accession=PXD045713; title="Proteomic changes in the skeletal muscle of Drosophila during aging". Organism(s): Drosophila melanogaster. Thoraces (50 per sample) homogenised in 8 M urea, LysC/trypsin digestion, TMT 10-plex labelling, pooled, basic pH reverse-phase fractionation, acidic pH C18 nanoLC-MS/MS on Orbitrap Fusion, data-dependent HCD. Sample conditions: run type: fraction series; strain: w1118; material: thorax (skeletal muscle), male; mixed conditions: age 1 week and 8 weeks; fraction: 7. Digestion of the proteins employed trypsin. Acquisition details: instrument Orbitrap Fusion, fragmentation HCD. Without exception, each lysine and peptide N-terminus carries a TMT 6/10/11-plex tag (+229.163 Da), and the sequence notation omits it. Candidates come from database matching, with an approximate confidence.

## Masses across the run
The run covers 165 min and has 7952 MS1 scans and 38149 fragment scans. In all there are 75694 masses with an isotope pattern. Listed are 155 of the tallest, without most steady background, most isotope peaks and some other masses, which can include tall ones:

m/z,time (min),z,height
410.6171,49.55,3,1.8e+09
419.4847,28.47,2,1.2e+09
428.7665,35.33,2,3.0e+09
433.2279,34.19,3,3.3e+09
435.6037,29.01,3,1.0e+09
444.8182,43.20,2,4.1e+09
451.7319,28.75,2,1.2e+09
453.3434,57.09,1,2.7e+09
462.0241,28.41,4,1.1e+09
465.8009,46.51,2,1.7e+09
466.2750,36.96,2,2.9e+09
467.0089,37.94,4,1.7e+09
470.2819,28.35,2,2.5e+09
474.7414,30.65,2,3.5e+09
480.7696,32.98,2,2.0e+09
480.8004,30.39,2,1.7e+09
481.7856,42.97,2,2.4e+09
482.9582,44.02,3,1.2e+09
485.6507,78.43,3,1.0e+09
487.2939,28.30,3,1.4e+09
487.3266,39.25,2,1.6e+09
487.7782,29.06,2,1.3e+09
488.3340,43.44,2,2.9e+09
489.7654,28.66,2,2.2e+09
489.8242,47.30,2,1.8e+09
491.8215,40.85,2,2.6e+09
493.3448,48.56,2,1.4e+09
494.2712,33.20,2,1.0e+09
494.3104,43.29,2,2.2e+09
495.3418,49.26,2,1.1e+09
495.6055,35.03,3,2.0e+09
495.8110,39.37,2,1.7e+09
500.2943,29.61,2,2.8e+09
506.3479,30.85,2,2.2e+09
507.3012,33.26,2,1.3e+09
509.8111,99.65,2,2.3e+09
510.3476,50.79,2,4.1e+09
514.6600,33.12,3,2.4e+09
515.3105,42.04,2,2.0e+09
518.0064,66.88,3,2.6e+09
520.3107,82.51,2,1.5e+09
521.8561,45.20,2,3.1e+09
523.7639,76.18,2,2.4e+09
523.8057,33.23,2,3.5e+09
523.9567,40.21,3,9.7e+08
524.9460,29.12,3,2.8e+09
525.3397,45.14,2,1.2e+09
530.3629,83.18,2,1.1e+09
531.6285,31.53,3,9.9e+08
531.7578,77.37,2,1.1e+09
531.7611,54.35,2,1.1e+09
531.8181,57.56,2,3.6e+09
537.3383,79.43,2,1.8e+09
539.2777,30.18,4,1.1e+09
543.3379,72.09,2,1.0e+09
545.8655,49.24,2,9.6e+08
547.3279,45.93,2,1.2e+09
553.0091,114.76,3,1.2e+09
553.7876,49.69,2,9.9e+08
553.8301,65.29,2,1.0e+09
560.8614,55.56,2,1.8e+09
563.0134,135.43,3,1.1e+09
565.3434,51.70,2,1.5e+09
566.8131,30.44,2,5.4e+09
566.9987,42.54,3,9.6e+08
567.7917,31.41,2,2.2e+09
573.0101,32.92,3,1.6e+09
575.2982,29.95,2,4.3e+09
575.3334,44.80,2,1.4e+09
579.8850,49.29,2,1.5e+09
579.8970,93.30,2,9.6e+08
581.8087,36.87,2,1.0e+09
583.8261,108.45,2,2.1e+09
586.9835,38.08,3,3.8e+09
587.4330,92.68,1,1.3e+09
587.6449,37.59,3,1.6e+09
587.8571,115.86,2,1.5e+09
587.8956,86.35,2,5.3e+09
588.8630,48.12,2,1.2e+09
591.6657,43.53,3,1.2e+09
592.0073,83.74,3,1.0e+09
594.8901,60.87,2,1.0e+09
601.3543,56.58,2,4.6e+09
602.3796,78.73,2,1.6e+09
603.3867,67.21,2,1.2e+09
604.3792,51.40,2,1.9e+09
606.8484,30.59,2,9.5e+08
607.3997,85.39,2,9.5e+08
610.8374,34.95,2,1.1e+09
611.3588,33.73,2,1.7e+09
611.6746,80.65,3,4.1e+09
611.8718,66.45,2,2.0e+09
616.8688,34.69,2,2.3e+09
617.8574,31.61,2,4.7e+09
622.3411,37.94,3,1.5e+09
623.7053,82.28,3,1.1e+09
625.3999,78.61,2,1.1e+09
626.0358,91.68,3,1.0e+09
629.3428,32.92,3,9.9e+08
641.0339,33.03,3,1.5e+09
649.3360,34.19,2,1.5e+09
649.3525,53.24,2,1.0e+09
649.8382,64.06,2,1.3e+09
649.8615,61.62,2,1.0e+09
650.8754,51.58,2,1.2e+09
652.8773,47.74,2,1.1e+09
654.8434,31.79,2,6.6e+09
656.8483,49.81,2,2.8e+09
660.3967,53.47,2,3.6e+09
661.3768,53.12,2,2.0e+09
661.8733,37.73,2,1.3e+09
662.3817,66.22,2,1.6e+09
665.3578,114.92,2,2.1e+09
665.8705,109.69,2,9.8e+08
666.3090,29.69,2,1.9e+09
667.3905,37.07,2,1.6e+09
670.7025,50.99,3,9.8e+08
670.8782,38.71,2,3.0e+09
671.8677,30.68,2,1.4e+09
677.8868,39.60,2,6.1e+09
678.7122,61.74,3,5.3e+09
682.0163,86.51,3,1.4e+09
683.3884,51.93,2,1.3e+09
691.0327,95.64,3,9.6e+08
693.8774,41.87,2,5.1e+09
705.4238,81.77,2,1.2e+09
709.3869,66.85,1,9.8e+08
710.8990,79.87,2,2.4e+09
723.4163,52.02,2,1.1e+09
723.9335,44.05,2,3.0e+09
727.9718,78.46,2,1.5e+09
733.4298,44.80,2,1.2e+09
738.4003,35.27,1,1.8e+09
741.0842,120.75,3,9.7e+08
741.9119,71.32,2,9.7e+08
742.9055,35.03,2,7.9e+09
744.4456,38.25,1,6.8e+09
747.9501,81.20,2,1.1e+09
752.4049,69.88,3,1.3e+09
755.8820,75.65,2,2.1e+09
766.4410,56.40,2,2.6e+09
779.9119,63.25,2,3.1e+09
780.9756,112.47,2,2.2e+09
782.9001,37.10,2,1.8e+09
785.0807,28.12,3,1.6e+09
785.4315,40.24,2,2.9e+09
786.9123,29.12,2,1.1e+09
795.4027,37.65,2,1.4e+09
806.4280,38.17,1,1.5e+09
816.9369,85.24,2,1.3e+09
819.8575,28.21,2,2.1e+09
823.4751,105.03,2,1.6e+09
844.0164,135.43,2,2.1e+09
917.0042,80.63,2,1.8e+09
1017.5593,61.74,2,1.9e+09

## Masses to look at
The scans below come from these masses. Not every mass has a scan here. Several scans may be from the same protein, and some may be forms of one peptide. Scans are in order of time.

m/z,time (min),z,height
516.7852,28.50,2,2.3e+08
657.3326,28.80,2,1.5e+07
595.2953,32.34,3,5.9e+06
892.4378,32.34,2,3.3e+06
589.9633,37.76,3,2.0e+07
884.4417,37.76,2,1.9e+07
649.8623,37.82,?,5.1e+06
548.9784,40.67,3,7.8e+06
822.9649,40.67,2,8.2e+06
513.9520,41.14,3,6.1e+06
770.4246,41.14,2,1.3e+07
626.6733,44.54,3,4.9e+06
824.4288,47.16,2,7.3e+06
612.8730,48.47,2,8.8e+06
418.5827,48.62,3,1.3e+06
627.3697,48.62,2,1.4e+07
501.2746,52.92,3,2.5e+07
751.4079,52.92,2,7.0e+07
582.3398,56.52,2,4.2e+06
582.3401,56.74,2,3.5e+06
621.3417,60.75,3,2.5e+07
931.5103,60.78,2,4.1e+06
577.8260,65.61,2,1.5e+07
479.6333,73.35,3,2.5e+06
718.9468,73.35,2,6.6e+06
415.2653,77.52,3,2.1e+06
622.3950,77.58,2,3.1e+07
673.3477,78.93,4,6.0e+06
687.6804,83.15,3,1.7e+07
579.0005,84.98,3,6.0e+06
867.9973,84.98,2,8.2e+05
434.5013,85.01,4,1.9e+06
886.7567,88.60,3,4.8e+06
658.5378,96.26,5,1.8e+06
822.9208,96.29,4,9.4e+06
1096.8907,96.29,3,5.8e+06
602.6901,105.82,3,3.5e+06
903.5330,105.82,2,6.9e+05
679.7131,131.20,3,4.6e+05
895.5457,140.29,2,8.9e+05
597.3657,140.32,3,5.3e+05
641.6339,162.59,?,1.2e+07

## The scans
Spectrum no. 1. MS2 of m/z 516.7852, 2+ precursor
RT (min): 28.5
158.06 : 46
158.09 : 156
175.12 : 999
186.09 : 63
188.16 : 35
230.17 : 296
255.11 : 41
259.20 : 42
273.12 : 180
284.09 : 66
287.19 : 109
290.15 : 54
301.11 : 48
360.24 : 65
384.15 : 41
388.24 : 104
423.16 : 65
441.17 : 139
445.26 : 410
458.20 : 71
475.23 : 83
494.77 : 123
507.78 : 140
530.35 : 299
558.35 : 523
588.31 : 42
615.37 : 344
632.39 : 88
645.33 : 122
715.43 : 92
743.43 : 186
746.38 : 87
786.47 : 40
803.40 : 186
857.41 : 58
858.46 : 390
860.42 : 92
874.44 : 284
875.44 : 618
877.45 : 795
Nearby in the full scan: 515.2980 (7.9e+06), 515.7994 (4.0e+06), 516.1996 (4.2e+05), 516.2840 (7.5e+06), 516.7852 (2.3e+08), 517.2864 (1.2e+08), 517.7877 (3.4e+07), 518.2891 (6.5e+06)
Call: GTGLGQDR (very strong)
From: Acetyl-CoA carboxylase, isoform A (Acc, A1Z784)
Marked peaks: 175.12 y1, 558.35 b4, 445.26 b3, 858.46 b7, 615.37 b5, 530.35 a4, 230.17 tag ion, 743.43 b6, 273.12 y2-NH3, 158.09 y1-NH3, 507.78 precursor-H2O^2+, 645.33 y6, 287.19 b1, 388.24 b2, 715.43 a6, 746.38 y7, 475.23 y4, 458.20 y4-NH3, 360.24 a2, 186.09 int(GQ), 290.15 y2, 301.11 int(GQD), 588.31 y5, 259.20 a1

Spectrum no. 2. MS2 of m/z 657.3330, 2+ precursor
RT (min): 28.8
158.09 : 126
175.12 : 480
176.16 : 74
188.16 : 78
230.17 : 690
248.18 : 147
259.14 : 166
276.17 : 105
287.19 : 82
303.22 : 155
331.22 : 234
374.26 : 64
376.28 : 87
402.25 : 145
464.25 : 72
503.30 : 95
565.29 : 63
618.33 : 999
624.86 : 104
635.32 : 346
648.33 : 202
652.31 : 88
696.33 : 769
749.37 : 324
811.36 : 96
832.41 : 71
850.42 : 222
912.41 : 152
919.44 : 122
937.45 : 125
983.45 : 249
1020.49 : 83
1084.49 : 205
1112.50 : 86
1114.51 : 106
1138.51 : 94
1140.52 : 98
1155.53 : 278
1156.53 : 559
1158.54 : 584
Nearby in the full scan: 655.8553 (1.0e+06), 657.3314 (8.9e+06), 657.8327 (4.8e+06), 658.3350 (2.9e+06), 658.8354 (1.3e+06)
Call: TATDMTSTTR (very strong)
From: Eukaryotic translation initiation factor 4E homologous protein, isoform D (eIF4EHP, A0A0B4JDB9)
Marked peaks: 618.33 b4, 696.33 y6, 230.17 tag ion, 175.12 y1, 749.37 b5, 983.45 y9, 331.22 b1, 850.42 b6, 648.33 precursor-H2O^2+, 259.14 y2-NH3, 303.22 a1, 912.41 y8, 402.25 b2, 158.09 y1-NH3, 937.45 b7, 919.44 b7-H2O, 276.17 y2, 811.36 y7, 503.30 b3, 1020.49 b8-H2O, 464.25 y4, 832.41 b6-H2O, 374.26 a2, 565.29 y5

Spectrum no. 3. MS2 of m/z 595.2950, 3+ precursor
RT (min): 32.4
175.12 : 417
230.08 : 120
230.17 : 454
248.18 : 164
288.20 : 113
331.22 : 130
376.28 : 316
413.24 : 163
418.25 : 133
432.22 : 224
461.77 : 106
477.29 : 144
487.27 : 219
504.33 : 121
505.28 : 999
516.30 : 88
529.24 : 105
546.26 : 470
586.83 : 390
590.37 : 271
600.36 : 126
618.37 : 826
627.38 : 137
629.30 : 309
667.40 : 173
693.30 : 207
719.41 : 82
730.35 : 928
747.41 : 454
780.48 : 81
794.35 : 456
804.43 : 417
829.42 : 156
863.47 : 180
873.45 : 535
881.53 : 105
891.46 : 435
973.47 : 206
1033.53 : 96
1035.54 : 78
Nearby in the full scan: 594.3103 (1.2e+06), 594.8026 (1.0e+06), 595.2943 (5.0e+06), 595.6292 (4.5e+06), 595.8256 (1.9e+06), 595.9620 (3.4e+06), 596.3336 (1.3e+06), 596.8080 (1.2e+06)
Call: TSSIEGSVTM(ox)NGAER (very strong)
From: Uncharacterized protein, isoform A (Dmel\CG3164, Q8IPV3)
Marked peaks: 505.28 b3, 730.35 y7-CH4SO, 618.37 b4, 873.45 b7-H2O, 546.26 y5, 794.35 y7, 230.17 tag ion, 747.41 b5, 891.46 b7, 804.43 b6, 175.12 y1, 629.30 y6-CH4SO, 590.37 a4, 432.22 y4, 487.27 b3-H2O, 693.30 y6, 973.47 y10-CH4SO, 863.47 a7, 829.42 y8-CH4SO, 477.29 a3, 418.25 b2, 331.22 b1, 600.36 b4-H2O, 529.24 y5-NH3, 719.41 a5

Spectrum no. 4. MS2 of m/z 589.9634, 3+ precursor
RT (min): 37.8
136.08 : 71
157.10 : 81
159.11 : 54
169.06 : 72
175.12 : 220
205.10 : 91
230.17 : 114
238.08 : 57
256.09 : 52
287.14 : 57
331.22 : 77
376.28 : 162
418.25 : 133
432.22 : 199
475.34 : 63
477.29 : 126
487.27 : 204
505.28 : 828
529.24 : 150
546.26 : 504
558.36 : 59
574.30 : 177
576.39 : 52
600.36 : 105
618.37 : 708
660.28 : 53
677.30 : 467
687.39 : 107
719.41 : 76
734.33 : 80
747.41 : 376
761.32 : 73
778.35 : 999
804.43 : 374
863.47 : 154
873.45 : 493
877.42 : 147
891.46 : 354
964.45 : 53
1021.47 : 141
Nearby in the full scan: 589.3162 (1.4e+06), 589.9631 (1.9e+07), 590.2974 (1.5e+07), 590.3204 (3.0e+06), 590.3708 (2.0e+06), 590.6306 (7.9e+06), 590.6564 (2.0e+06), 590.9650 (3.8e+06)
Relative to scan 3, this peptide measures about 15.99 Da lighter. The peaks in common include scan 3's b3, b4, b5, b6, b7, y1, y4 and y5. Moved by the same mass: that scan's y6 to 677.30, y7 to 778.35.
Call: TSSIEGSVTMNGAER (very strong)
From: Uncharacterized protein, isoform A (Dmel\CG3164, Q8IPV3)
Marked peaks: 778.35 y7, 505.28 b3, 618.37 b4, 546.26 y5, 873.45 b7-H2O, 677.30 y6, 747.41 b5, 804.43 b6, 891.46 b7, 175.12 y1, 487.27 b3-H2O, 432.22 y4, 863.47 a7, 529.24 y5-NH3, 877.42 y8, 1021.47 y10, 418.25 b2, 477.29 a3, 230.17 tag ion, 600.36 b4-H2O, 331.22 b1, 719.41 a5, 761.32 y7-NH3, 287.14 y2-NH3, 660.28 y6-NH3, 964.45 y9

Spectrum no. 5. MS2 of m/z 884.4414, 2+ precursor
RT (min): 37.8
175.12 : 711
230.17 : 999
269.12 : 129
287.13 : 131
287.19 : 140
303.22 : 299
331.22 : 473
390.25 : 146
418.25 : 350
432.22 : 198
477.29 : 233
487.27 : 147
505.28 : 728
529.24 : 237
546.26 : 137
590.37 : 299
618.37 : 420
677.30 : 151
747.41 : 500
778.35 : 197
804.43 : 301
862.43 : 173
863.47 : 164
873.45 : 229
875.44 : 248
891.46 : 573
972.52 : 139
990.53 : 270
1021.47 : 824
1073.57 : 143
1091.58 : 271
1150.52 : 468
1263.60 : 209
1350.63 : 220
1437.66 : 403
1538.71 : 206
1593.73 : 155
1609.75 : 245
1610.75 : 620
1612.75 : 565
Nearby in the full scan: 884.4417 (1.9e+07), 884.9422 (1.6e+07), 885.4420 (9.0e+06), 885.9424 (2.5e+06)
Same neutral mass as scan 4, at another charge and at about the same time. The peaks in common include that scan's b6, b7, y1, y4, y5, y6, y7 and y10.
Call: TSSIEGSVTMNGAER (very strong)
From: Uncharacterized protein, isoform A (Dmel\CG3164, Q8IPV3)
Marked peaks: 230.17 tag ion, 1021.47 y10, 505.28 b3, 175.12 y1, 891.46 b7, 747.41 b5, 331.22 b1, 1150.52 y11, 618.37 b4, 1437.66 y14, 418.25 b2, 804.43 b6, 303.22 a1, 590.37 a4, 1091.58 b9, 990.53 b8, 875.44 precursor-H2O^2+, 529.24 y5-NH3, 477.29 a3, 873.45 b7-H2O, 1350.63 y13, 1263.60 y12, 432.22 y4, 778.35 y7, 863.47 a7, 677.30 y6, 487.27 b3-H2O, 390.25 a2, 1073.57 b9-H2O, 972.52 b8-H2O, 546.26 y5, 287.13 y2-NH3

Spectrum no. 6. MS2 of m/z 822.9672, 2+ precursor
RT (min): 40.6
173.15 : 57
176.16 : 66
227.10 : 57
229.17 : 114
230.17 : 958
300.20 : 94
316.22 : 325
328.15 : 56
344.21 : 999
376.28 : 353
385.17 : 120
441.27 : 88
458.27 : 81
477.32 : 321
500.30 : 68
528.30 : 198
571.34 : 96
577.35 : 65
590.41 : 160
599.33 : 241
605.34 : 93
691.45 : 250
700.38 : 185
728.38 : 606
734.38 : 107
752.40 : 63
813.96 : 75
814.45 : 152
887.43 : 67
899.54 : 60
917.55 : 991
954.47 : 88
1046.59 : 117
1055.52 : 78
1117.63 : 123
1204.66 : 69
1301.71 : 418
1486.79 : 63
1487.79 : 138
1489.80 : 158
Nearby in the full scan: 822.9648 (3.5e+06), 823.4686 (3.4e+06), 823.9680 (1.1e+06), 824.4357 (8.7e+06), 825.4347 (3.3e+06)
Call: NPSAEPETLTK (very strong)
From: RH02355p (CG31037, Q6NNE1)
Marked peaks: 344.21 b1, 917.55 y6, 230.17 tag ion, 728.38 b5, 1301.71 y10, 376.28 y1, 316.22 a1, 477.32 y2, 691.45 y4, 599.33 b4, 528.30 b3, 700.38 a5, 590.41 y3, 814.45 precursor-NH3^2+, 1117.63 y8, 385.17 int(PSAE), 1046.59 y7, 571.34 a4, 954.47 b7, 441.27 b2, 1055.52 b8, 813.96 precursor-H2O^2+, 1204.66 y9, 500.30 a3, 899.54 y6-H2O, 227.10 int(EP), 328.15 int(PET)

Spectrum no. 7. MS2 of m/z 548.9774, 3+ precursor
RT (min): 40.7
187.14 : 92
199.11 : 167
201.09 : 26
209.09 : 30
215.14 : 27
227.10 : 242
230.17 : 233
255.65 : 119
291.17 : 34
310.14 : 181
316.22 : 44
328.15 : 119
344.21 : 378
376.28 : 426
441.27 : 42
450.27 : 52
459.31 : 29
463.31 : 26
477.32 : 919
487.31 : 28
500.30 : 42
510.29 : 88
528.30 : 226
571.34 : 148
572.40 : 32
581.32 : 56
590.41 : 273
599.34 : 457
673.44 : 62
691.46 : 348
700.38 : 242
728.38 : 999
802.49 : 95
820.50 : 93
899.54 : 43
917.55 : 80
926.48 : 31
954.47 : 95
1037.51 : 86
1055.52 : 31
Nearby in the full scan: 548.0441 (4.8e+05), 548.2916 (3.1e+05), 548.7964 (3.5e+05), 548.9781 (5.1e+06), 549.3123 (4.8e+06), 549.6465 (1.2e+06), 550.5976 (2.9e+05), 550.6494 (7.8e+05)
The same neutral mass as scan 6, in a different charge state and at about the same time. The peaks in common include scan 6's b5, b7, b8, y1, y2, y3, y4 and y6.
Call: NPSAEPETLTK (very strong)
From: RH02355p (CG31037, Q6NNE1)
Marked peaks: 728.38 b5, 477.32 y2, 599.34 b4, 376.28 y1, 344.21 b1, 691.46 y4, 590.41 y3, 700.38 a5, 227.10 int(EP), 230.17 tag ion, 528.30 b3, 310.14 int(PET-H2O), 199.11 int(EP-CO), 571.34 a4, 328.15 int(PET), 802.49 y5-H2O, 954.47 b7, 820.50 y5, 187.14 int(TL-CO), 510.29 b3-H2O, 1037.51 b8-H2O, 917.55 y6, 673.44 y4-H2O, 581.32 b4-H2O, 450.27 y6-H2O^2+, 316.22 a1, 899.54 y6-H2O, 441.27 b2, 500.30 a3, 572.40 y3-H2O, 1055.52 b8, 926.48 a7, 209.09 int(EP-H2O), 459.31 y2-H2O, 215.14 int(TL), 201.09 int(AE)

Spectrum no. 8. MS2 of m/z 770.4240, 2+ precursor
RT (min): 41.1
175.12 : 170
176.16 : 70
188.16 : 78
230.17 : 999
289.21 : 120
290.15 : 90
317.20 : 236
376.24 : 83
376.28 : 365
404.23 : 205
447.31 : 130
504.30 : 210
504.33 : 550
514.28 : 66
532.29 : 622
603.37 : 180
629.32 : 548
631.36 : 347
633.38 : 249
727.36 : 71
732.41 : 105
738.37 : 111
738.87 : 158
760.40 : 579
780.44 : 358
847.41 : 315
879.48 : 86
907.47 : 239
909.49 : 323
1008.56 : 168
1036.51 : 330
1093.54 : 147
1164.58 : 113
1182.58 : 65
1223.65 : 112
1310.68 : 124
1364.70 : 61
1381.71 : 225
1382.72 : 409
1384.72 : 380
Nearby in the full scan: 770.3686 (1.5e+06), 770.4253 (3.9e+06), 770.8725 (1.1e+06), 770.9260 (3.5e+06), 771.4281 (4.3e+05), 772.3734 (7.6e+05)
Call: SSQVEFEGAK (very strong)
From: Protein bicaudal D (BicD, P16568)
Marked peaks: 230.17 tag ion, 532.29 b3, 760.40 b5, 504.33 y3, 376.28 y1, 780.44 y5, 631.36 b4, 1036.51 b7, 909.49 y6, 633.38 y4, 907.47 b6, 317.20 b1, 504.30 a3, 404.23 b2, 603.37 a4, 1008.56 y7, 1093.54 b8, 447.31 y2, 289.21 a1, 1164.58 b9, 1223.65 y9, 732.41 a5, 879.48 a6, 376.24 a2, 514.28 b3-H2O

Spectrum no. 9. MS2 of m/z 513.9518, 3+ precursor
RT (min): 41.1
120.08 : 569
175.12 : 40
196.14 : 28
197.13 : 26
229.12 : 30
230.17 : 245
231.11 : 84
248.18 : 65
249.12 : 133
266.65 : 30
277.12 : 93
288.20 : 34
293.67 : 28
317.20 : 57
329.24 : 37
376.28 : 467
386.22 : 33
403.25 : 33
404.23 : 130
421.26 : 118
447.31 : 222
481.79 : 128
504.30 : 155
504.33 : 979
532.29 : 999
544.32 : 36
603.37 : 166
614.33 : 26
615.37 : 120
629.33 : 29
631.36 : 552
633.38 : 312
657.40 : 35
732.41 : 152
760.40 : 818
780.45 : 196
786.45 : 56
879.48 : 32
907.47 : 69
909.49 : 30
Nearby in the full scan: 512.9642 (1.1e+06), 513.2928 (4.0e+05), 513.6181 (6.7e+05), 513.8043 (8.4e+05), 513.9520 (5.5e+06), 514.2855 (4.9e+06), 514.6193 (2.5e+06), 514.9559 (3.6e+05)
The same neutral mass as scan 8, in a different charge state and at about the same time. Shared peaks include that scan's b5, b6, y1, y2, y3, y4, y5 and y6.
Call: SSQVEFEGAK (very strong)
From: Protein bicaudal D (BicD, P16568)
Marked peaks: 532.29 b3, 504.33 y3, 760.40 b5, 120.08 F immonium, 631.36 b4, 376.28 y1, 633.38 y4, 230.17 tag ion, 447.31 y2, 780.45 y5, 603.37 a4, 504.30 a3, 732.41 a5, 249.12 int(EF-CO), 404.23 b2, 615.37 y4-H2O, 277.12 int(EF), 907.47 b6, 317.20 b1, 386.22 b2-H2O, 879.48 a6, 229.12 int(VE), 909.49 y6, 614.33 b4-NH3

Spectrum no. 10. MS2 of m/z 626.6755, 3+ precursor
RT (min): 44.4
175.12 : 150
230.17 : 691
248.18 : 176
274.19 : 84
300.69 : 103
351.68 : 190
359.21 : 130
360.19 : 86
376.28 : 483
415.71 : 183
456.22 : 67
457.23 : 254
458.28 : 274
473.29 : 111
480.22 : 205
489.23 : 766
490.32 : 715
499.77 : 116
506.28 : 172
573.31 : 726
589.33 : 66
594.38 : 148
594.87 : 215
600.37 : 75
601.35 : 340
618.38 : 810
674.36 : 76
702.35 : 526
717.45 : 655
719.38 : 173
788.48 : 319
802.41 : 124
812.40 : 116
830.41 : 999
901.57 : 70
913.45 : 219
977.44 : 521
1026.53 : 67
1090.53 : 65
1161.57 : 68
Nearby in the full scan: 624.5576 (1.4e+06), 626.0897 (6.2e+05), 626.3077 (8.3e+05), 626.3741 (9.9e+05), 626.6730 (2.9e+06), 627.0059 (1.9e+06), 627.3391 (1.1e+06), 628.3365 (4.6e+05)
Call: EVDEQM(ox)LAVQNK (very strong)
From: Tubulin beta-3 chain (betaTub60D, P08841)
Marked peaks: 830.41 b5, 618.38 y3, 573.31 b3, 490.32 y2, 230.17 tag ion, 717.45 y4, 702.35 b4, 977.44 b6, 376.28 y1, 601.35 y3-NH3, 788.48 y5, 458.28 b2, 913.45 b6-CH4SO, 359.21 b1, 802.41 a5, 812.40 b5-H2O, 473.29 y2-NH3, 674.36 a4, 600.37 y3-H2O, 901.57 y6, 1161.57 b8, 1026.53 b7-CH4SO, 1090.53 b7

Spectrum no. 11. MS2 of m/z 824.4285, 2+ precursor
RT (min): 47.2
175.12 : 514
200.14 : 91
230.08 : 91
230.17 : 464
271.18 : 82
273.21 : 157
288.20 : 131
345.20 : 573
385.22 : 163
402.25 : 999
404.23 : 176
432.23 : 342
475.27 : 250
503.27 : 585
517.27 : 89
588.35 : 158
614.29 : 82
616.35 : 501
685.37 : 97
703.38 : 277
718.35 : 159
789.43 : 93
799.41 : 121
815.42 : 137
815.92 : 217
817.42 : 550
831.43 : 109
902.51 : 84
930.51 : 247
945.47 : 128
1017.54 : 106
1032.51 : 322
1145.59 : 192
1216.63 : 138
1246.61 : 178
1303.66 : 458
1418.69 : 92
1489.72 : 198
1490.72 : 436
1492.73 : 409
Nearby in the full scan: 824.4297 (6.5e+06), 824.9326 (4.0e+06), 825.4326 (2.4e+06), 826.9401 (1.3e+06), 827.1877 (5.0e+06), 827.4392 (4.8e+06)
Call: DSALSNLSNDNIR (very strong)
From: Acetyl-CoA carboxylase, isoform A (Acc, A1Z784)
Marked peaks: 402.25 y3, 503.27 b3, 345.20 b1, 817.42 b6, 175.12 y1, 616.35 b4, 230.17 tag ion, 1303.66 y12, 432.23 b2, 1032.51 y9, 703.38 b5, 475.27 a3, 930.51 b7, 815.92 precursor-NH3^2+, 1145.59 y10, 1246.61 b10, 404.23 a2, 385.22 y3-NH3, 718.35 y6, 588.35 a4, 1216.63 y11, 815.42 precursor-H2O^2+, 288.20 y2, 945.47 y8, 799.41 b6-H2O, 831.43 y7, 1017.54 b8, 685.37 b5-H2O, 789.43 a6, 230.08 int(ND), 517.27 y4, 902.51 a7, 614.29 y5-NH3, 271.18 y2-NH3

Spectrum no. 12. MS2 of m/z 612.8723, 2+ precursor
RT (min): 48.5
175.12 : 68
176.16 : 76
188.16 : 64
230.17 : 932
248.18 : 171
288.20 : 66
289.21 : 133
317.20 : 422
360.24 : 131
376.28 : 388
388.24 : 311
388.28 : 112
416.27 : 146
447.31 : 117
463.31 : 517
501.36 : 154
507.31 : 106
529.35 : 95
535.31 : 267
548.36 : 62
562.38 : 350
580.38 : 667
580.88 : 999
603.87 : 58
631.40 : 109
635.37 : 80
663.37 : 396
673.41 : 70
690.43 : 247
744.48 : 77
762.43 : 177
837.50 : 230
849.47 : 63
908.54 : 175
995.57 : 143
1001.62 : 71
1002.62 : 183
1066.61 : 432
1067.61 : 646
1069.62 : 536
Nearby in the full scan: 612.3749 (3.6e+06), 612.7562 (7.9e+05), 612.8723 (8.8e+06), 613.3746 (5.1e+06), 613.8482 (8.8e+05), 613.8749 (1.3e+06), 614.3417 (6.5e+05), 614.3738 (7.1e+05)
Call: SAFQVSK (very strong)
From: Pyruvate kinase (Pyk, O62619)
Marked peaks: 230.17 tag ion, 463.31 y2, 317.20 b1, 663.37 b4, 376.28 y1, 562.38 y3, 388.24 b2, 535.31 b3, 690.43 y4, 837.50 y5, 762.43 b5, 908.54 y6, 289.21 a1, 360.24 a2, 507.31 a3, 635.37 a4, 673.41 y4-NH3, 849.47 b6, 603.87 precursor-H2O^2+

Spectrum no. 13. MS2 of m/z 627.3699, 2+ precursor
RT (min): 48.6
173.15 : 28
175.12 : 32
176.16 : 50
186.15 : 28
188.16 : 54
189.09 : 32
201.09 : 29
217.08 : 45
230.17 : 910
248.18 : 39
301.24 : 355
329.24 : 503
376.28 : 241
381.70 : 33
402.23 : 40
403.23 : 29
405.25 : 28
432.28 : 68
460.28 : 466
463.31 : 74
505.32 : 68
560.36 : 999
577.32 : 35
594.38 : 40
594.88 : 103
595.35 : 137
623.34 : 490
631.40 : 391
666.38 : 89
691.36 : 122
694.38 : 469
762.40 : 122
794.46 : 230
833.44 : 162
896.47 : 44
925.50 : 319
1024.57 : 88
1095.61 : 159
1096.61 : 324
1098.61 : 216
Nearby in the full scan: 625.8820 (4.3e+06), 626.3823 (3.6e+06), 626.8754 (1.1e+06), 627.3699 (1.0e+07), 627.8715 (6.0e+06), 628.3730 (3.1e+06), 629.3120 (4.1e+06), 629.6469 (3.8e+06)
Call: VMYAPSK (very strong)
From: Kurtz arrestin (krz, Q9V393)
Marked peaks: 560.36 y3, 230.17 tag ion, 329.24 b1, 623.34 b3, 694.38 b4, 460.28 b2, 631.40 y4, 301.24 a1, 925.50 y6, 376.28 y1, 794.46 y5, 595.35 a3, 666.38 a4, 463.31 y2, 432.28 a2

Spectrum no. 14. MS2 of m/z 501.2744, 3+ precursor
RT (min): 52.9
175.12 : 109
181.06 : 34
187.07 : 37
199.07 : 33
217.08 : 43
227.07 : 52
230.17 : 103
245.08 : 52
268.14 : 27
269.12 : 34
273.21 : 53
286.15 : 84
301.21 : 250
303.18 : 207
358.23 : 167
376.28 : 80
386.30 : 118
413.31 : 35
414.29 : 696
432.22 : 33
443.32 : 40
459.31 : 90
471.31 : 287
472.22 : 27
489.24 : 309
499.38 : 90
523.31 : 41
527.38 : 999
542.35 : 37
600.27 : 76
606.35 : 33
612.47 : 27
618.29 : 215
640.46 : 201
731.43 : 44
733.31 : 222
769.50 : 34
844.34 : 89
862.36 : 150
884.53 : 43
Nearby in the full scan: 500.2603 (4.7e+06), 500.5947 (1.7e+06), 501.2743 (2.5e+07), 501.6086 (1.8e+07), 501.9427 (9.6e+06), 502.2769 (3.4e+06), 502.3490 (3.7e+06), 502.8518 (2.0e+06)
Call: AILIEDEGEQR (very strong)
From: Acetyl-CoA carboxylase, isoform A (Acc, A1Z784)
Marked peaks: 527.38 b3, 414.29 b2, 489.24 y4, 301.21 b1, 733.31 y6, 618.29 y5, 303.18 y2, 640.46 b4, 862.36 y7, 386.30 a2, 175.12 y1, 230.17 tag ion, 499.38 a3, 844.34 y7-H2O, 286.15 y2-NH3, 600.27 y5-H2O, 273.21 a1, 227.07 int(ED-H2O), 245.08 int(ED), 884.53 b6, 217.08 int(ED-CO), 187.07 int(EG), 769.50 b5, 432.22 y3, 612.47 a4, 472.22 y4-NH3

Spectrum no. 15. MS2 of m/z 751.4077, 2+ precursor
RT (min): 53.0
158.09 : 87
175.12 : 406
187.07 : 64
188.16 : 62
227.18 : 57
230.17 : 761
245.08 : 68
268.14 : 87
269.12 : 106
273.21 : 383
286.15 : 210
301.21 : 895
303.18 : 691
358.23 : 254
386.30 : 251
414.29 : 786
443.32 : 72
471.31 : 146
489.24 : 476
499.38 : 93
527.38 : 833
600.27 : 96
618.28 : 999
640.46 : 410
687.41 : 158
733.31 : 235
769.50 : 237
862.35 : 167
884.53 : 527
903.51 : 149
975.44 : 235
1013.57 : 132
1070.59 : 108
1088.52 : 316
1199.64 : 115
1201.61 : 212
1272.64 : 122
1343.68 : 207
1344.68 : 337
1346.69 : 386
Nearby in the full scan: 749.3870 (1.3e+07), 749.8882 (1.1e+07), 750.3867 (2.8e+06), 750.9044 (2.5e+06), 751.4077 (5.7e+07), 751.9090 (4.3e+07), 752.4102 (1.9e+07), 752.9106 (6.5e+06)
The same neutral mass as scan 14, in a different charge state and at about the same time. Shared peaks include scan 14's b5, b6, y1, y2, y4, y5, y6 and y7.
Call: AILIEDEGEQR (very strong)
From: Acetyl-CoA carboxylase, isoform A (Acc, A1Z784)
Marked peaks: 618.28 y5, 301.21 b1, 527.38 b3, 414.29 b2, 230.17 tag ion, 303.18 y2, 884.53 b6, 489.24 y4, 640.46 b4, 175.12 y1, 273.21 a1, 1088.52 y9, 386.30 a2, 769.50 b5, 733.31 y6, 975.44 y8, 1201.61 y10, 286.15 y2-NH3, 862.35 y7, 1013.57 b7, 1199.64 b9, 1070.59 b8, 600.27 y5-H2O, 499.38 a3, 158.09 y1-NH3, 245.08 int(ED), 187.07 int(EG), 227.18 int(IL)

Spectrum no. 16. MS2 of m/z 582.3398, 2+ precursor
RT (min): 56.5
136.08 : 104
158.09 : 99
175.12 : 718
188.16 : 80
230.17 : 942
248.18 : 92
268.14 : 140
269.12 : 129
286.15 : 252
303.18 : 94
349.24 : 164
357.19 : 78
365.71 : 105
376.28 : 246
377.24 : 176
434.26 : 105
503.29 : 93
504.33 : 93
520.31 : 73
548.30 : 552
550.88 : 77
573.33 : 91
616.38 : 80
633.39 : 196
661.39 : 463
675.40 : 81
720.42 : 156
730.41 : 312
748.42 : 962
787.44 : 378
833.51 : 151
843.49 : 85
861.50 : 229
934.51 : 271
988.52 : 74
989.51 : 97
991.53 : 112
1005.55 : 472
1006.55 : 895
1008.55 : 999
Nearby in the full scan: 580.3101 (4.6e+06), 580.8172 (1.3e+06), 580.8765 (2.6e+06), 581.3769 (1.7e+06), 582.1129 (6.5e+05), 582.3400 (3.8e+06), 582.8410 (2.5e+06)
Call: FGNLSIQR (very strong)
From: Splicing factor 3B subunit 3 (Sf3b3, Q9W0M7)
Marked peaks: 748.42 b5, 230.17 tag ion, 175.12 y1, 548.30 b3, 661.39 b4, 787.44 y7, 286.15 y2-NH3, 861.50 b6, 633.39 a4, 377.24 b1, 349.24 a1, 720.42 a5, 833.51 a6, 434.26 b2, 158.09 y1-NH3, 303.18 y2, 503.29 y4, 573.33 precursor-H2O^2+, 843.49 b6-H2O, 616.38 y5, 520.31 a3

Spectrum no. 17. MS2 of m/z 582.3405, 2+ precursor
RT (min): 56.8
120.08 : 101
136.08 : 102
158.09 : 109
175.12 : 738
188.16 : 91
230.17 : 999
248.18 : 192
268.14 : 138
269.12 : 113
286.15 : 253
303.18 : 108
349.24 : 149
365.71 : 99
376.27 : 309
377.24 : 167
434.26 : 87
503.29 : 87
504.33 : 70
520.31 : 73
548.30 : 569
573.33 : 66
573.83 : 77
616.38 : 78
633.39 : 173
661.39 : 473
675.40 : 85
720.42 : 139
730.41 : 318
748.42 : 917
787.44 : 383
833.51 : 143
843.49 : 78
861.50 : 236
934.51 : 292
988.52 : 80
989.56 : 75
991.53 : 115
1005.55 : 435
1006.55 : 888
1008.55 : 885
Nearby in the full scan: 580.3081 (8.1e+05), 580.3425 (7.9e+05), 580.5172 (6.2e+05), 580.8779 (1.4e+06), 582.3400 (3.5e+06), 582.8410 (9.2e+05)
Same precursor as scan 16 and at about the same time. The peaks in common include scan 16's b4, b5, b6, y1, y2, y4, y5 and y7.
Call: FGNLSIQR (very strong)
From: Splicing factor 3B subunit 3 (Sf3b3, Q9W0M7)
Marked peaks: 230.17 tag ion, 748.42 b5, 175.12 y1, 548.30 b3, 661.39 b4, 787.44 y7, 286.15 y2-NH3, 861.50 b6, 633.39 a4, 377.24 b1, 349.24 a1, 833.51 a6, 720.42 a5, 158.09 y1-NH3, 303.18 y2, 120.08 F immonium, 503.29 y4, 434.26 b2, 843.49 b6-H2O, 616.38 y5, 573.83 precursor-NH3^2+, 989.56 b7, 520.31 a3, 573.33 precursor-H2O^2+

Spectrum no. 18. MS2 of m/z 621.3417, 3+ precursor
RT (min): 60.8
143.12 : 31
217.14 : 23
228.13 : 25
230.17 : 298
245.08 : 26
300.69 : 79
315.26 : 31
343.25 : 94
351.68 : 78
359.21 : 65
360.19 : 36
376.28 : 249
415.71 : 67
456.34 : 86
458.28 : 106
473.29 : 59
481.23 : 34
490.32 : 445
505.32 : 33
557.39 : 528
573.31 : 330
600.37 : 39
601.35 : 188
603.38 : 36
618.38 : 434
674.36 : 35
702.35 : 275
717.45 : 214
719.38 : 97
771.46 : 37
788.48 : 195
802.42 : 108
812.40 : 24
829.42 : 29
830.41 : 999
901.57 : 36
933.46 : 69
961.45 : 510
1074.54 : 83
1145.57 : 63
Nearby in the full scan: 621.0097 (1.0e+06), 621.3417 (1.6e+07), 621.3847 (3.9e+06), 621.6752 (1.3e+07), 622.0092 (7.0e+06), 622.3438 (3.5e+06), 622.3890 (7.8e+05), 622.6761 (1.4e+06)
Relative to scan 10, this peptide measures about 16.00 Da lighter. The peaks in common include scan 10's b4, b5, y1, y2, y3, y4, y5 and y6. Shifted by that mass: that scan's b6 to 961.45, b7 to 1074.54, b8 to 1145.57.
Call: EVDEQMLAVQNK (very strong)
From: Tubulin beta-3 chain (betaTub60D, P08841)
Marked peaks: 830.41 b5, 961.45 b6, 490.32 y2, 618.38 y3, 573.31 b3, 230.17 tag ion, 702.35 b4, 376.28 y1, 717.45 y4, 788.48 y5, 601.35 y3-NH3, 802.42 a5, 458.28 b2, 1074.54 b7, 933.46 a6, 359.21 b1, 1145.57 b8, 473.29 y2-NH3, 600.37 y3-H2O, 771.46 y5-NH3, 901.57 y6, 674.36 a4, 245.08 int(DE), 228.13 int(VQ), 812.40 b5-H2O

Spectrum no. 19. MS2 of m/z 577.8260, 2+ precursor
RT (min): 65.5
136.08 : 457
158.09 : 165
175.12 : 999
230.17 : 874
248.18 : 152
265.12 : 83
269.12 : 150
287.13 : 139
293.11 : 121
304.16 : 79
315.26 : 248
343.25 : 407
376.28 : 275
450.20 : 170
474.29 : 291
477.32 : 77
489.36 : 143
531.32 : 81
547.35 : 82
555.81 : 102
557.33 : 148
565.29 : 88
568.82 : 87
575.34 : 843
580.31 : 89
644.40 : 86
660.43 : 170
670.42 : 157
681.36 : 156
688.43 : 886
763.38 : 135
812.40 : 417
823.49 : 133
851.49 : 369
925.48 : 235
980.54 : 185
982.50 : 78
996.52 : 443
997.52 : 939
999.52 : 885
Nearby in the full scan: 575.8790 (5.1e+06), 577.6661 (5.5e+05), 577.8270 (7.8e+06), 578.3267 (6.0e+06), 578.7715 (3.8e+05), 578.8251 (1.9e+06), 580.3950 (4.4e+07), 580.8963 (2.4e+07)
Call: LMTLYER (very strong)
From: Acetyl-CoA carboxylase, isoform A (Acc, A1Z784)
Marked peaks: 175.12 y1, 688.43 b4, 230.17 tag ion, 575.34 b3, 136.08 Y immonium, 812.40 y6, 343.25 b1, 851.49 b5, 474.29 b2, 315.26 a1, 980.54 b6, 450.20 y3-NH3, 660.43 a4, 158.09 y1-NH3, 670.42 b4-H2O, 681.36 y5, 557.33 b3-H2O, 287.13 y2-NH3, 823.49 a5, 293.11 int(YE), 580.31 y4, 568.82 precursor-H2O^2+, 265.12 int(YE-CO), 547.35 a3, 304.16 y2

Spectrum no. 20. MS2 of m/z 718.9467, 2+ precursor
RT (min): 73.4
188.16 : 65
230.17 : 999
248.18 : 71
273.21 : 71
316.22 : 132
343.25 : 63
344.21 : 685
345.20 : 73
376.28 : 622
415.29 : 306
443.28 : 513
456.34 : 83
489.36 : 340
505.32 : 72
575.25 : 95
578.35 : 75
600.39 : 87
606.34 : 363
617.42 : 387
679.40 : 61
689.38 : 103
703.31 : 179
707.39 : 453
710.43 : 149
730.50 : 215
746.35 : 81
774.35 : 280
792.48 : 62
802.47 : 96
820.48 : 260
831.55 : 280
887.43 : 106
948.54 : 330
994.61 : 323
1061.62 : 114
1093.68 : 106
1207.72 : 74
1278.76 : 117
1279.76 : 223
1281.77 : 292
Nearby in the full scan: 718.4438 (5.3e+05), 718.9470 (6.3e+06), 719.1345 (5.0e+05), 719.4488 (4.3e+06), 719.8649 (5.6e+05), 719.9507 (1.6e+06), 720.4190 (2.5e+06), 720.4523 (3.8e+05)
Call: NVYTIQLK (very strong)
From: RH02355p (CG31037, Q6NNE1)
Marked peaks: 230.17 tag ion, 344.21 b1, 376.28 y1, 443.28 b2, 707.39 b4, 617.42 y3, 606.34 b3, 489.36 y2, 948.54 b6, 994.61 y6, 415.29 a2, 831.55 y5, 820.48 b5, 730.50 y4, 710.43 precursor-NH3^2+, 316.22 a1, 1061.62 b7, 1093.68 y7, 689.38 b4-H2O, 802.47 b5-H2O, 600.39 y3-NH3, 578.35 a3, 792.48 a5, 679.40 a4

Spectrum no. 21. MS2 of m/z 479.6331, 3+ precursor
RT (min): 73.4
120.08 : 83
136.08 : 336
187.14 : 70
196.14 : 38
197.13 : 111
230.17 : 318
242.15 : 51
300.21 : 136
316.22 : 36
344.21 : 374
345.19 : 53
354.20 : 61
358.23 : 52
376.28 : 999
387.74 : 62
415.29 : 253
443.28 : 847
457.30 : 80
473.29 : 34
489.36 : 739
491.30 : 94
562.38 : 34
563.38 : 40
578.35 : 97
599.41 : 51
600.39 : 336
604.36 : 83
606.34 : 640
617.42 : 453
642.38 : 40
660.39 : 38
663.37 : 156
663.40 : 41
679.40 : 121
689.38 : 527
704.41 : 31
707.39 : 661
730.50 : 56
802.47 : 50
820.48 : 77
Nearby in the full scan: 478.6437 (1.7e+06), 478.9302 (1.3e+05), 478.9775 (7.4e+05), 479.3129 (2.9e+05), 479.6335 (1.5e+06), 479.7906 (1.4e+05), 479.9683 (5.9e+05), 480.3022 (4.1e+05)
Same neutral mass as scan 20, at another charge and at about the same time. Shared peaks include that scan's b2, b3, b4, b5, y1, y2, y3 and y4.
Call: NVYTIQLK (very strong)
From: RH02355p (CG31037, Q6NNE1)
Marked peaks: 376.28 y1, 443.28 b2, 489.36 y2, 707.39 b4, 606.34 b3, 689.38 b4-H2O, 617.42 y3, 344.21 b1, 136.08 Y immonium, 600.39 y3-NH3, 230.17 tag ion, 415.29 a2, 679.40 a4, 578.35 a3, 820.48 b5, 730.50 y4, 599.41 y3-H2O, 242.15 int(IQ), 802.47 b5-H2O, 316.22 a1

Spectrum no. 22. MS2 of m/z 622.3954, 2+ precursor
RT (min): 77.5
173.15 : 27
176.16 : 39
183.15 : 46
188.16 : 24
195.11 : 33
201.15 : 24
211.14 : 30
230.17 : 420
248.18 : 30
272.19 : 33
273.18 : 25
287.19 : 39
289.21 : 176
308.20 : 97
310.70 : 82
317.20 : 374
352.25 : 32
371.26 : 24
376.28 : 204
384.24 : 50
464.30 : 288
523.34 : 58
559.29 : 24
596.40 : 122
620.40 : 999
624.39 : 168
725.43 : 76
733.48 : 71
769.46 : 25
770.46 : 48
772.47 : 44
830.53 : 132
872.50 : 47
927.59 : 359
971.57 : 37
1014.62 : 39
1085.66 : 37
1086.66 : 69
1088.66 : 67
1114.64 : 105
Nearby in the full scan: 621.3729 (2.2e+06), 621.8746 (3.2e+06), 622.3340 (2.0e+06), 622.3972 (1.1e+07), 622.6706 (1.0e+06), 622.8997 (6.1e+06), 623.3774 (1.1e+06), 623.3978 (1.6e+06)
Call: SPPIPFK (very strong)
From: Putative inorganic phosphate cotransporter (Picot, Q9V7S5)
Marked peaks: 620.40 y3, 230.17 tag ion, 317.20 b1, 927.59 y6, 464.30 y6^2+, 376.28 y1, 289.21 a1, 624.39 b4, 830.53 y5, 596.40 a4, 308.20 int(PPI), 733.48 y4, 523.34 y2, 183.15 int(PI-CO), 195.11 int(PP), 211.14 int(PI)

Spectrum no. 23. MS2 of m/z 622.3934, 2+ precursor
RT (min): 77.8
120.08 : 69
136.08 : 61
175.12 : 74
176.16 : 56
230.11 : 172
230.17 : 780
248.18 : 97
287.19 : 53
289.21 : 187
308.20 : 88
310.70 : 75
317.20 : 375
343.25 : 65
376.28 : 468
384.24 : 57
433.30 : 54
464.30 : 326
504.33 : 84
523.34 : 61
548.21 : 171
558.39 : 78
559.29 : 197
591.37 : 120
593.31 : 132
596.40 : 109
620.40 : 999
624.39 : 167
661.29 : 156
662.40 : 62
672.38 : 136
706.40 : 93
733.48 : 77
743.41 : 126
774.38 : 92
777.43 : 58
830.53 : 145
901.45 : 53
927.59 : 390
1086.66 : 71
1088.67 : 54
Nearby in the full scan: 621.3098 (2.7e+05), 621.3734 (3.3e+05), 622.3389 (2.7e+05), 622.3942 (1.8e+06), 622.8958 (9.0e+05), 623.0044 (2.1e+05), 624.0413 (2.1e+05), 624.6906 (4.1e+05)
Same precursor as scan 22 and at about the same time. The peaks in common include scan 22's b4, y1, y2, y3, y4, y5, y6 and y6^2+.
Call: SPPIPFK (very strong)
From: Putative inorganic phosphate cotransporter (Picot, Q9V7S5)
Marked peaks: 620.40 y3, 230.17 tag ion, 376.28 y1, 927.59 y6, 317.20 b1, 464.30 y6^2+, 289.21 a1, 624.39 b4, 830.53 y5, 596.40 a4, 308.20 int(PPI), 733.48 y4, 120.08 F immonium, 523.34 y2

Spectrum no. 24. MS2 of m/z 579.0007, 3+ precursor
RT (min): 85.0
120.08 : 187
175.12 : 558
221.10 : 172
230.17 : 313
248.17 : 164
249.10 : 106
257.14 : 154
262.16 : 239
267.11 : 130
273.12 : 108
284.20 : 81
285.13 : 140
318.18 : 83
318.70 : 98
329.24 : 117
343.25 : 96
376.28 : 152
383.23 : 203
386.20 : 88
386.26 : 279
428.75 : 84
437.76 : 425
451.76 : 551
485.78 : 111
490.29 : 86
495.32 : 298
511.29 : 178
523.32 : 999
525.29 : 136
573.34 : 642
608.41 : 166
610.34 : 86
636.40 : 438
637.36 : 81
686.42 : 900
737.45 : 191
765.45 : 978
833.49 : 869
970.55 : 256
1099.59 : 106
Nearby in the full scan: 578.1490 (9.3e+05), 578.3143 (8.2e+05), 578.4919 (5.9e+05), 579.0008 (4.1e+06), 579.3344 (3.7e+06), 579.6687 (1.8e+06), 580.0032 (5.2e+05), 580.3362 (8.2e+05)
Call: VGHLEHFLGIIDR (very strong)
From: LD20892p (Myd88, Q7K105)
Marked peaks: 523.32 b3, 765.45 b5, 686.42 y6, 833.49 y7, 573.34 y5, 175.12 y1, 451.76 b6^2+, 636.40 b4, 230.17 tag ion, 495.32 a3, 386.26 b2, 970.55 y8, 262.16 b3^2+, 383.23 b5^2+, 737.45 a5, 120.08 F immonium, 608.41 a4, 257.14 int(HF-CO), 285.13 int(HF), 525.29 b7^2+, 267.11 int(EH), 329.24 b1, 485.78 y8^2+, 273.12 y2-NH3, 249.10 int(EH-H2O), 1099.59 y9, 318.70 b4^2+, 386.20 y3-NH3, 610.34 b9^2+, 318.18 int(FLG), 284.20 int(LGI)

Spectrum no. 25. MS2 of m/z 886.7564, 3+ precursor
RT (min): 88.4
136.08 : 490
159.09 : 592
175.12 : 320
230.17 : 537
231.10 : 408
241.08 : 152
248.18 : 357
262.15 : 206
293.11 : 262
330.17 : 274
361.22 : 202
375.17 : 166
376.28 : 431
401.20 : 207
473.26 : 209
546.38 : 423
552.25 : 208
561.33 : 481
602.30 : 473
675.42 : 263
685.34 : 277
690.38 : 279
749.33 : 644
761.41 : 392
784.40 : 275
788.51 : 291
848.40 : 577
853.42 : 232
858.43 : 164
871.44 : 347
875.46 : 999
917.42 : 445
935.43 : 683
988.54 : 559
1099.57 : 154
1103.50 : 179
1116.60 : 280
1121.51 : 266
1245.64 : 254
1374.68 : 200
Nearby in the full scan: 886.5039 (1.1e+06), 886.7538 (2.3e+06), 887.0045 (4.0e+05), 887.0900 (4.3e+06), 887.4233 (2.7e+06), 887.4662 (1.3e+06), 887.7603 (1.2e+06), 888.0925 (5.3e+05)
Call: NEEM(ox)VSWYEEQINAESIVSR (very strong)
From: Acetyl-CoA carboxylase, isoform A (Acc, A1Z784)
Marked peaks: 875.46 y8, 935.43 b6, 749.33 b4, 159.09 W immonium, 848.40 b5, 988.54 y9, 230.17 tag ion, 136.08 Y immonium, 561.33 y5, 602.30 b3, 917.42 b6-H2O, 761.41 y7, 871.44 b6-CH4SO, 175.12 y1, 1116.60 y10, 690.38 y6, 685.34 b4-CH4SO, 784.40 b5-CH4SO, 330.17 int(ESI), 1121.51 b7, 293.11 int(YE), 1245.64 y11, 473.26 b2, 401.20 int(AESI), 262.15 y2, 361.22 y3, 1374.68 y12, 1103.50 b7-H2O, 858.43 y8-NH3, 1099.57 y10-NH3

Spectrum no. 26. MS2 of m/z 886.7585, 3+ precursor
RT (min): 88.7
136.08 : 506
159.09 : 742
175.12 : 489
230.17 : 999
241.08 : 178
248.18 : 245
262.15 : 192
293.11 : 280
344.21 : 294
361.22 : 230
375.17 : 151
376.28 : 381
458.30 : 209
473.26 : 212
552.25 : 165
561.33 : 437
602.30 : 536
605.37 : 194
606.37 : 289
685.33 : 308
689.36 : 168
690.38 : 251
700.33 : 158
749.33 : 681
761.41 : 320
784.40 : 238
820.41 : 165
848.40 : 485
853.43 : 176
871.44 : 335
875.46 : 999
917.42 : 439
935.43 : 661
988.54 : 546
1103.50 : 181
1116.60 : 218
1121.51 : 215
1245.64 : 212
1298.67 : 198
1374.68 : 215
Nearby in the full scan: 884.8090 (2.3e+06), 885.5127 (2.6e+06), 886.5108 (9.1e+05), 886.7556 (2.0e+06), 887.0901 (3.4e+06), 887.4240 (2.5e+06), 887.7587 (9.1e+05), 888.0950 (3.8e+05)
Same precursor as scan 25 and at about the same time. Recurring here: that scan's y5, y6, y7, y8, y9, y10, y11 and y12.
Call: NEEM(ox)VSWYEEQINAESIVSR (very strong)
From: Acetyl-CoA carboxylase, isoform A (Acc, A1Z784)
Marked peaks: 230.17 tag ion, 875.46 y8, 159.09 W immonium, 749.33 b4, 935.43 b6, 988.54 y9, 602.30 b3, 136.08 Y immonium, 175.12 y1, 848.40 b5, 917.42 b6-H2O, 561.33 y5, 871.44 b6-CH4SO, 761.41 y7, 685.33 b4-CH4SO, 344.21 b1, 293.11 int(YE), 690.38 y6, 784.40 b5-CH4SO, 361.22 y3, 1116.60 y10, 1121.51 b7, 1374.68 y12, 473.26 b2, 1245.64 y11, 262.15 y2, 1103.50 b7-H2O, 820.41 a5

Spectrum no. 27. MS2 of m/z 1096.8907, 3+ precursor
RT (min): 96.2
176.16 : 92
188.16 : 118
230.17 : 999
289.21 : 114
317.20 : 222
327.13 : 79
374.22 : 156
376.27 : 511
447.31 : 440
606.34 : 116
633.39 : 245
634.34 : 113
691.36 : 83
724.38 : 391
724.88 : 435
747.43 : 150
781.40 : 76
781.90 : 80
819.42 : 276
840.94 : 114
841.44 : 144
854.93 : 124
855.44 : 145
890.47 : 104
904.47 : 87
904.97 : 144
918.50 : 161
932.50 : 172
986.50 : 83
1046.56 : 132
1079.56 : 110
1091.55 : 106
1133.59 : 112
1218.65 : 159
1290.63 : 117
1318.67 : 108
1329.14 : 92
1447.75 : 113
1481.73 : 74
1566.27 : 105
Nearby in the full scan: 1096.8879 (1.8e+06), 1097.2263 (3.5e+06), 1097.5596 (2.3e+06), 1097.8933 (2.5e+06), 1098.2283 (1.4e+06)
Call: SGPYGQLFRPDNFVYGQSGAGNNWAK (very strong)
From: Tubulin beta-3 chain (betaTub60D, P08841)
Marked peaks: 230.17 tag ion, 376.27 y1, 447.31 y2, 724.88 b11^2+ isotope, 724.38 b11^2+, 819.42 b6, 633.39 y3, 317.20 b1, 932.50 b7, 918.50 y6, 1218.65 b9-NH3, 374.22 b2, 747.43 y4, 855.44 y14-H2O^2+, 904.97 b14^2+ isotope, 1046.56 y8, 854.93 b13^2+, 606.34 a4, 289.21 a1, 634.34 b4, 1447.75 b11, 1133.59 y9, 1079.56 b8, 1318.67 y11, 904.47 b14^2+, 691.36 b5, 781.90 y13-H2O^2+, 327.13 int(PDN), 781.40 b12^2+, 1481.73 y12

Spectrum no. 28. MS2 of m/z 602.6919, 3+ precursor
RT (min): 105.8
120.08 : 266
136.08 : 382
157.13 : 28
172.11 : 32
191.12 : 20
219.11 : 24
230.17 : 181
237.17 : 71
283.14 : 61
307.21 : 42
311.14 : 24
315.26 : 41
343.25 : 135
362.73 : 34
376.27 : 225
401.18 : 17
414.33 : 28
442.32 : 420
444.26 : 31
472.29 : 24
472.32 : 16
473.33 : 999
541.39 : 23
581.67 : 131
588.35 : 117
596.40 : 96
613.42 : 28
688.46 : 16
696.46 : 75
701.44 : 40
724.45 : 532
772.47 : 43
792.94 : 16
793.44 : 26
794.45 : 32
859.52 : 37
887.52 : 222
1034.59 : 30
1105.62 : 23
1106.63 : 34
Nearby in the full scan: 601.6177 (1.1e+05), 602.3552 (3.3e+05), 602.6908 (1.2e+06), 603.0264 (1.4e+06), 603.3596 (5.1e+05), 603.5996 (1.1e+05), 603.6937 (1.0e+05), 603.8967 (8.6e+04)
Call: IVPGQYFAIDPK (very strong)
From: Splicing factor 3B subunit 3 (Sf3b3, Q9W0M7)
Marked peaks: 473.33 y2, 724.45 b5, 442.32 b2, 136.08 Y immonium, 120.08 F immonium, 376.27 y1, 887.52 b6, 230.17 tag ion, 343.25 b1, 588.35 y3, 596.40 b4, 696.46 a5, 237.17 y2^2+, 283.14 int(PGQ), 772.47 y5, 315.26 a1, 701.44 y4, 859.52 a6, 1034.59 b7, 414.33 a2, 311.14 int(YF), 219.11 int(FA), 1105.62 b8, 191.12 int(FA-CO)

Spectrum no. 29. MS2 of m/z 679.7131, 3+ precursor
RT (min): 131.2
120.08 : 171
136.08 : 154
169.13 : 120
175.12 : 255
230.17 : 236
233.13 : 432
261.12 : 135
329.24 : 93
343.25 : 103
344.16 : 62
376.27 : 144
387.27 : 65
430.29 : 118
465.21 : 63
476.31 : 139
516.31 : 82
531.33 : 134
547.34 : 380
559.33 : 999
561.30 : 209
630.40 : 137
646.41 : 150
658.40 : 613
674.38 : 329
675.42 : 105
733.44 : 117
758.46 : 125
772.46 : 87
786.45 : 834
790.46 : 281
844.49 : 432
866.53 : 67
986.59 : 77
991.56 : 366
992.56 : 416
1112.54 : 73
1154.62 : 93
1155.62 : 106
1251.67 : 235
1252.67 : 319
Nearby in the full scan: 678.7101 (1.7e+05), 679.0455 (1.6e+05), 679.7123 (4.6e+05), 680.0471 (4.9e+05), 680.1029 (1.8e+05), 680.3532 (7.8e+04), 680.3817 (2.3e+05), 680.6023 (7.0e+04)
Call: LSEVQPYFGILSLGER (very strong)
From: phosphatidylinositol 3-kinase (Pi3K92E, H1ZY88)
Marked peaks: 559.33 b3, 786.45 b5, 658.40 b4, 233.13 int(PY-CO), 844.49 y8, 992.56 y9 isotope, 991.56 y9, 674.38 y6, 1252.67 y11 isotope, 175.12 y1, 230.17 tag ion, 1251.67 y11, 561.30 y5, 120.08 F immonium, 136.08 Y immonium, 630.40 a4, 261.12 int(PY), 531.33 a3, 758.46 a5, 430.29 b2, 1155.62 y10 isotope, 343.25 b1, 1154.62 y10, 465.21 int(PYFG), 344.16 y3-NH3

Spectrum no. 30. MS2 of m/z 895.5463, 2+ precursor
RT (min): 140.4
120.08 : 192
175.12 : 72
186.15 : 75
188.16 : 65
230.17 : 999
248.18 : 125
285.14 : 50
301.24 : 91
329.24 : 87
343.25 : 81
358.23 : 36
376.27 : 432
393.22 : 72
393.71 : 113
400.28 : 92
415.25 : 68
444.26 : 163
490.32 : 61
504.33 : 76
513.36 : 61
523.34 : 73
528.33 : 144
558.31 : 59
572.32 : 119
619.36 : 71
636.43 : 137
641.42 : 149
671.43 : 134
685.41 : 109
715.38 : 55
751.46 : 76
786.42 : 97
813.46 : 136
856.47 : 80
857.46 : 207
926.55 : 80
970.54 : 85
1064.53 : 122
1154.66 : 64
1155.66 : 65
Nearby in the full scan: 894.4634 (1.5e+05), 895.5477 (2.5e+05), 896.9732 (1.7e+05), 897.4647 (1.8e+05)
Call: VDQLQLIDLFK (very strong)
From: Vacuolar protein sorting-associated protein 53 homolog (Vps53, Q9VQY8)
Marked peaks: 230.17 tag ion, 376.27 y1, 120.08 F immonium, 444.26 b2, 636.43 y3, 813.46 b5, 572.32 b3, 685.41 b4, 301.24 a1, 329.24 b1, 926.55 b6, 751.46 y4, 523.34 y2, 1155.66 b8 isotope, 1154.66 b8

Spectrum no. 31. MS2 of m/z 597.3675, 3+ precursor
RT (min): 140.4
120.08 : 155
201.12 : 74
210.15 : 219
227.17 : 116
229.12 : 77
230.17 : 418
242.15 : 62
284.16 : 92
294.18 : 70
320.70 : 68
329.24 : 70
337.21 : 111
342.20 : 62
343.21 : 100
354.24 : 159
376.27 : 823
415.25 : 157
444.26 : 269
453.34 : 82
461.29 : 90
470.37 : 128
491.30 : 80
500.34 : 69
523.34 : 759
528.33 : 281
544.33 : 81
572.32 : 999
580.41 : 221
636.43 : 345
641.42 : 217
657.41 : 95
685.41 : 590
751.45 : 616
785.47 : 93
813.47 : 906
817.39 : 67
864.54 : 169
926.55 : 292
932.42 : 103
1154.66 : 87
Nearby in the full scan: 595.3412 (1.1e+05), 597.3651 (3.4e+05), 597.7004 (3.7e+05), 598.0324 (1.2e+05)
The same neutral mass as scan 30, at another charge and at about the same time. The peaks in common include scan 30's b4, b5, b6, b8, y1, y2, y3 and y4.
Call: VDQLQLIDLFK (very strong)
From: Vacuolar protein sorting-associated protein 53 homolog (Vps53, Q9VQY8)
Marked peaks: 572.32 b3, 813.47 b5, 376.27 y1, 523.34 y2, 751.45 y4, 685.41 b4, 230.17 tag ion, 636.43 y3, 926.55 b6, 444.26 b2, 864.54 y5, 120.08 F immonium, 227.17 int(LI), 657.41 a4, 785.47 a5, 1154.66 b8, 544.33 a3, 229.12 int(ID), 201.12 int(ID-CO), 329.24 b1, 342.20 int(LID), 242.15 int(QL)

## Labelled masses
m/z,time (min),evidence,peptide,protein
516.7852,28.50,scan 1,GTGLGQDR,Acc
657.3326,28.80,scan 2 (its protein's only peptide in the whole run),TATDMTSTTR,eIF4EHP (rests on one peptide)
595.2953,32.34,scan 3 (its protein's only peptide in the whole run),TSSIEGSVTM(ox)NGAER,"Uncharacterized protein, isoform A (Q8IPV3) (rests on one peptide)"
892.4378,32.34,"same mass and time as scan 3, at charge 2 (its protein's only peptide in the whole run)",TSSIEGSVTM(ox)NGAER,"Uncharacterized protein, isoform A (Q8IPV3) (rests on one peptide)"
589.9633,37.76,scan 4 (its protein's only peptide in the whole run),TSSIEGSVTMNGAER,"Uncharacterized protein, isoform A (Q8IPV3) (rests on one peptide)"
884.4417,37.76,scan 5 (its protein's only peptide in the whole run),TSSIEGSVTMNGAER,"Uncharacterized protein, isoform A (Q8IPV3) (rests on one peptide)"
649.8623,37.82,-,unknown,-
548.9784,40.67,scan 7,NPSAEPETLTK,RH02355p (Q6NNE1)
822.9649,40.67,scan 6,NPSAEPETLTK,RH02355p (Q6NNE1)
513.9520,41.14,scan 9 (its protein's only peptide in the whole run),SSQVEFEGAK,BicD (rests on one peptide)
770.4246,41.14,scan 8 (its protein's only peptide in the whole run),SSQVEFEGAK,BicD (rests on one peptide)
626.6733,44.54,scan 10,EVDEQM(ox)LAVQNK,betaTub60D
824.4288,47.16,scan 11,DSALSNLSNDNIR,Acc
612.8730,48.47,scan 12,SAFQVSK,Pyk
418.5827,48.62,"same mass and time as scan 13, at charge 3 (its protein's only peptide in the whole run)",VMYAPSK,krz (rests on one peptide)
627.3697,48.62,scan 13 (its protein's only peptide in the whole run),VMYAPSK,krz (rests on one peptide)
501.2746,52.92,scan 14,AILIEDEGEQR,Acc
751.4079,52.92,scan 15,AILIEDEGEQR,Acc
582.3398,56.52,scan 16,FGNLSIQR,Sf3b3
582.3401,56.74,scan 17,FGNLSIQR,Sf3b3
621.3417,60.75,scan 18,EVDEQMLAVQNK,betaTub60D
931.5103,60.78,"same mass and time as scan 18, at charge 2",EVDEQMLAVQNK,betaTub60D
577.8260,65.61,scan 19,LMTLYER,Acc
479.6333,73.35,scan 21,NVYTIQLK,RH02355p (Q6NNE1)
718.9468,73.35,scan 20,NVYTIQLK,RH02355p (Q6NNE1)
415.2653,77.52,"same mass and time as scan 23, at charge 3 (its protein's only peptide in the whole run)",SPPIPFK,Picot (rests on one peptide)
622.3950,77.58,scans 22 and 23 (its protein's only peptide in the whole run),SPPIPFK,Picot (rests on one peptide)
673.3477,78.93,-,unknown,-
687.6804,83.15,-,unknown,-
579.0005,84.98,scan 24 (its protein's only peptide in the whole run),VGHLEHFLGIIDR,Myd88 (rests on one peptide)
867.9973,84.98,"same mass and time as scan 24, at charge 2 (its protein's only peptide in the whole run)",VGHLEHFLGIIDR,Myd88 (rests on one peptide)
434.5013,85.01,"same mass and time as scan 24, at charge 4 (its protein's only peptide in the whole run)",VGHLEHFLGIIDR,Myd88 (rests on one peptide)
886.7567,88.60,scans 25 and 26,NEEM(ox)VSWYEEQINAESIVSR,Acc
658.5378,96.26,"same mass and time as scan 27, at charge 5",SGPYGQLFRPDNFVYGQSGAGNNWAK,betaTub60D
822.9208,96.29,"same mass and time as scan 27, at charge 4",SGPYGQLFRPDNFVYGQSGAGNNWAK,betaTub60D
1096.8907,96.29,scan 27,SGPYGQLFRPDNFVYGQSGAGNNWAK,betaTub60D
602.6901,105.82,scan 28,IVPGQYFAIDPK,Sf3b3
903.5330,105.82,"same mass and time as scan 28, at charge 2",IVPGQYFAIDPK,Sf3b3
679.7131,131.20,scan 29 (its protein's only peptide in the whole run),LSEVQPYFGILSLGER,Pi3K92E (rests on one peptide)
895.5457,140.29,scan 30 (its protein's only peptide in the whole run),VDQLQLIDLFK,Vps53 (rests on one peptide)
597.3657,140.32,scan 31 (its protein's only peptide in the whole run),VDQLQLIDLFK,Vps53 (rests on one peptide)
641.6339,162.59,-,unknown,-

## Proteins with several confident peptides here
- Scans 1, 11, 14, 15, 19, 25 and 26: 5 peptides of Acetyl-CoA carboxylase, isoform A (Acc, A1Z784). These scans cover residues 118-130, 229-236, 1057-1063, 1900-1910 and 2400-2419 of its 2482 residues.
- Scans 6, 7, 20 and 21: 2 peptides of RH02355p (CG31037, Q6NNE1). These scans cover residues 676-686 and 744-751 of its 1961 residues.
- Scans 10, 18 and 27: 2 peptides of Tubulin beta-3 chain (betaTub60D, P08841). These scans cover residues 84-109 and 331-342 of its 454 residues.
- Scans 16, 17 and 28: 2 peptides of Splicing factor 3B subunit 3 (Sf3b3, Q9W0M7). These scans cover residues 115-126 and 1060-1067 of its 1227 residues.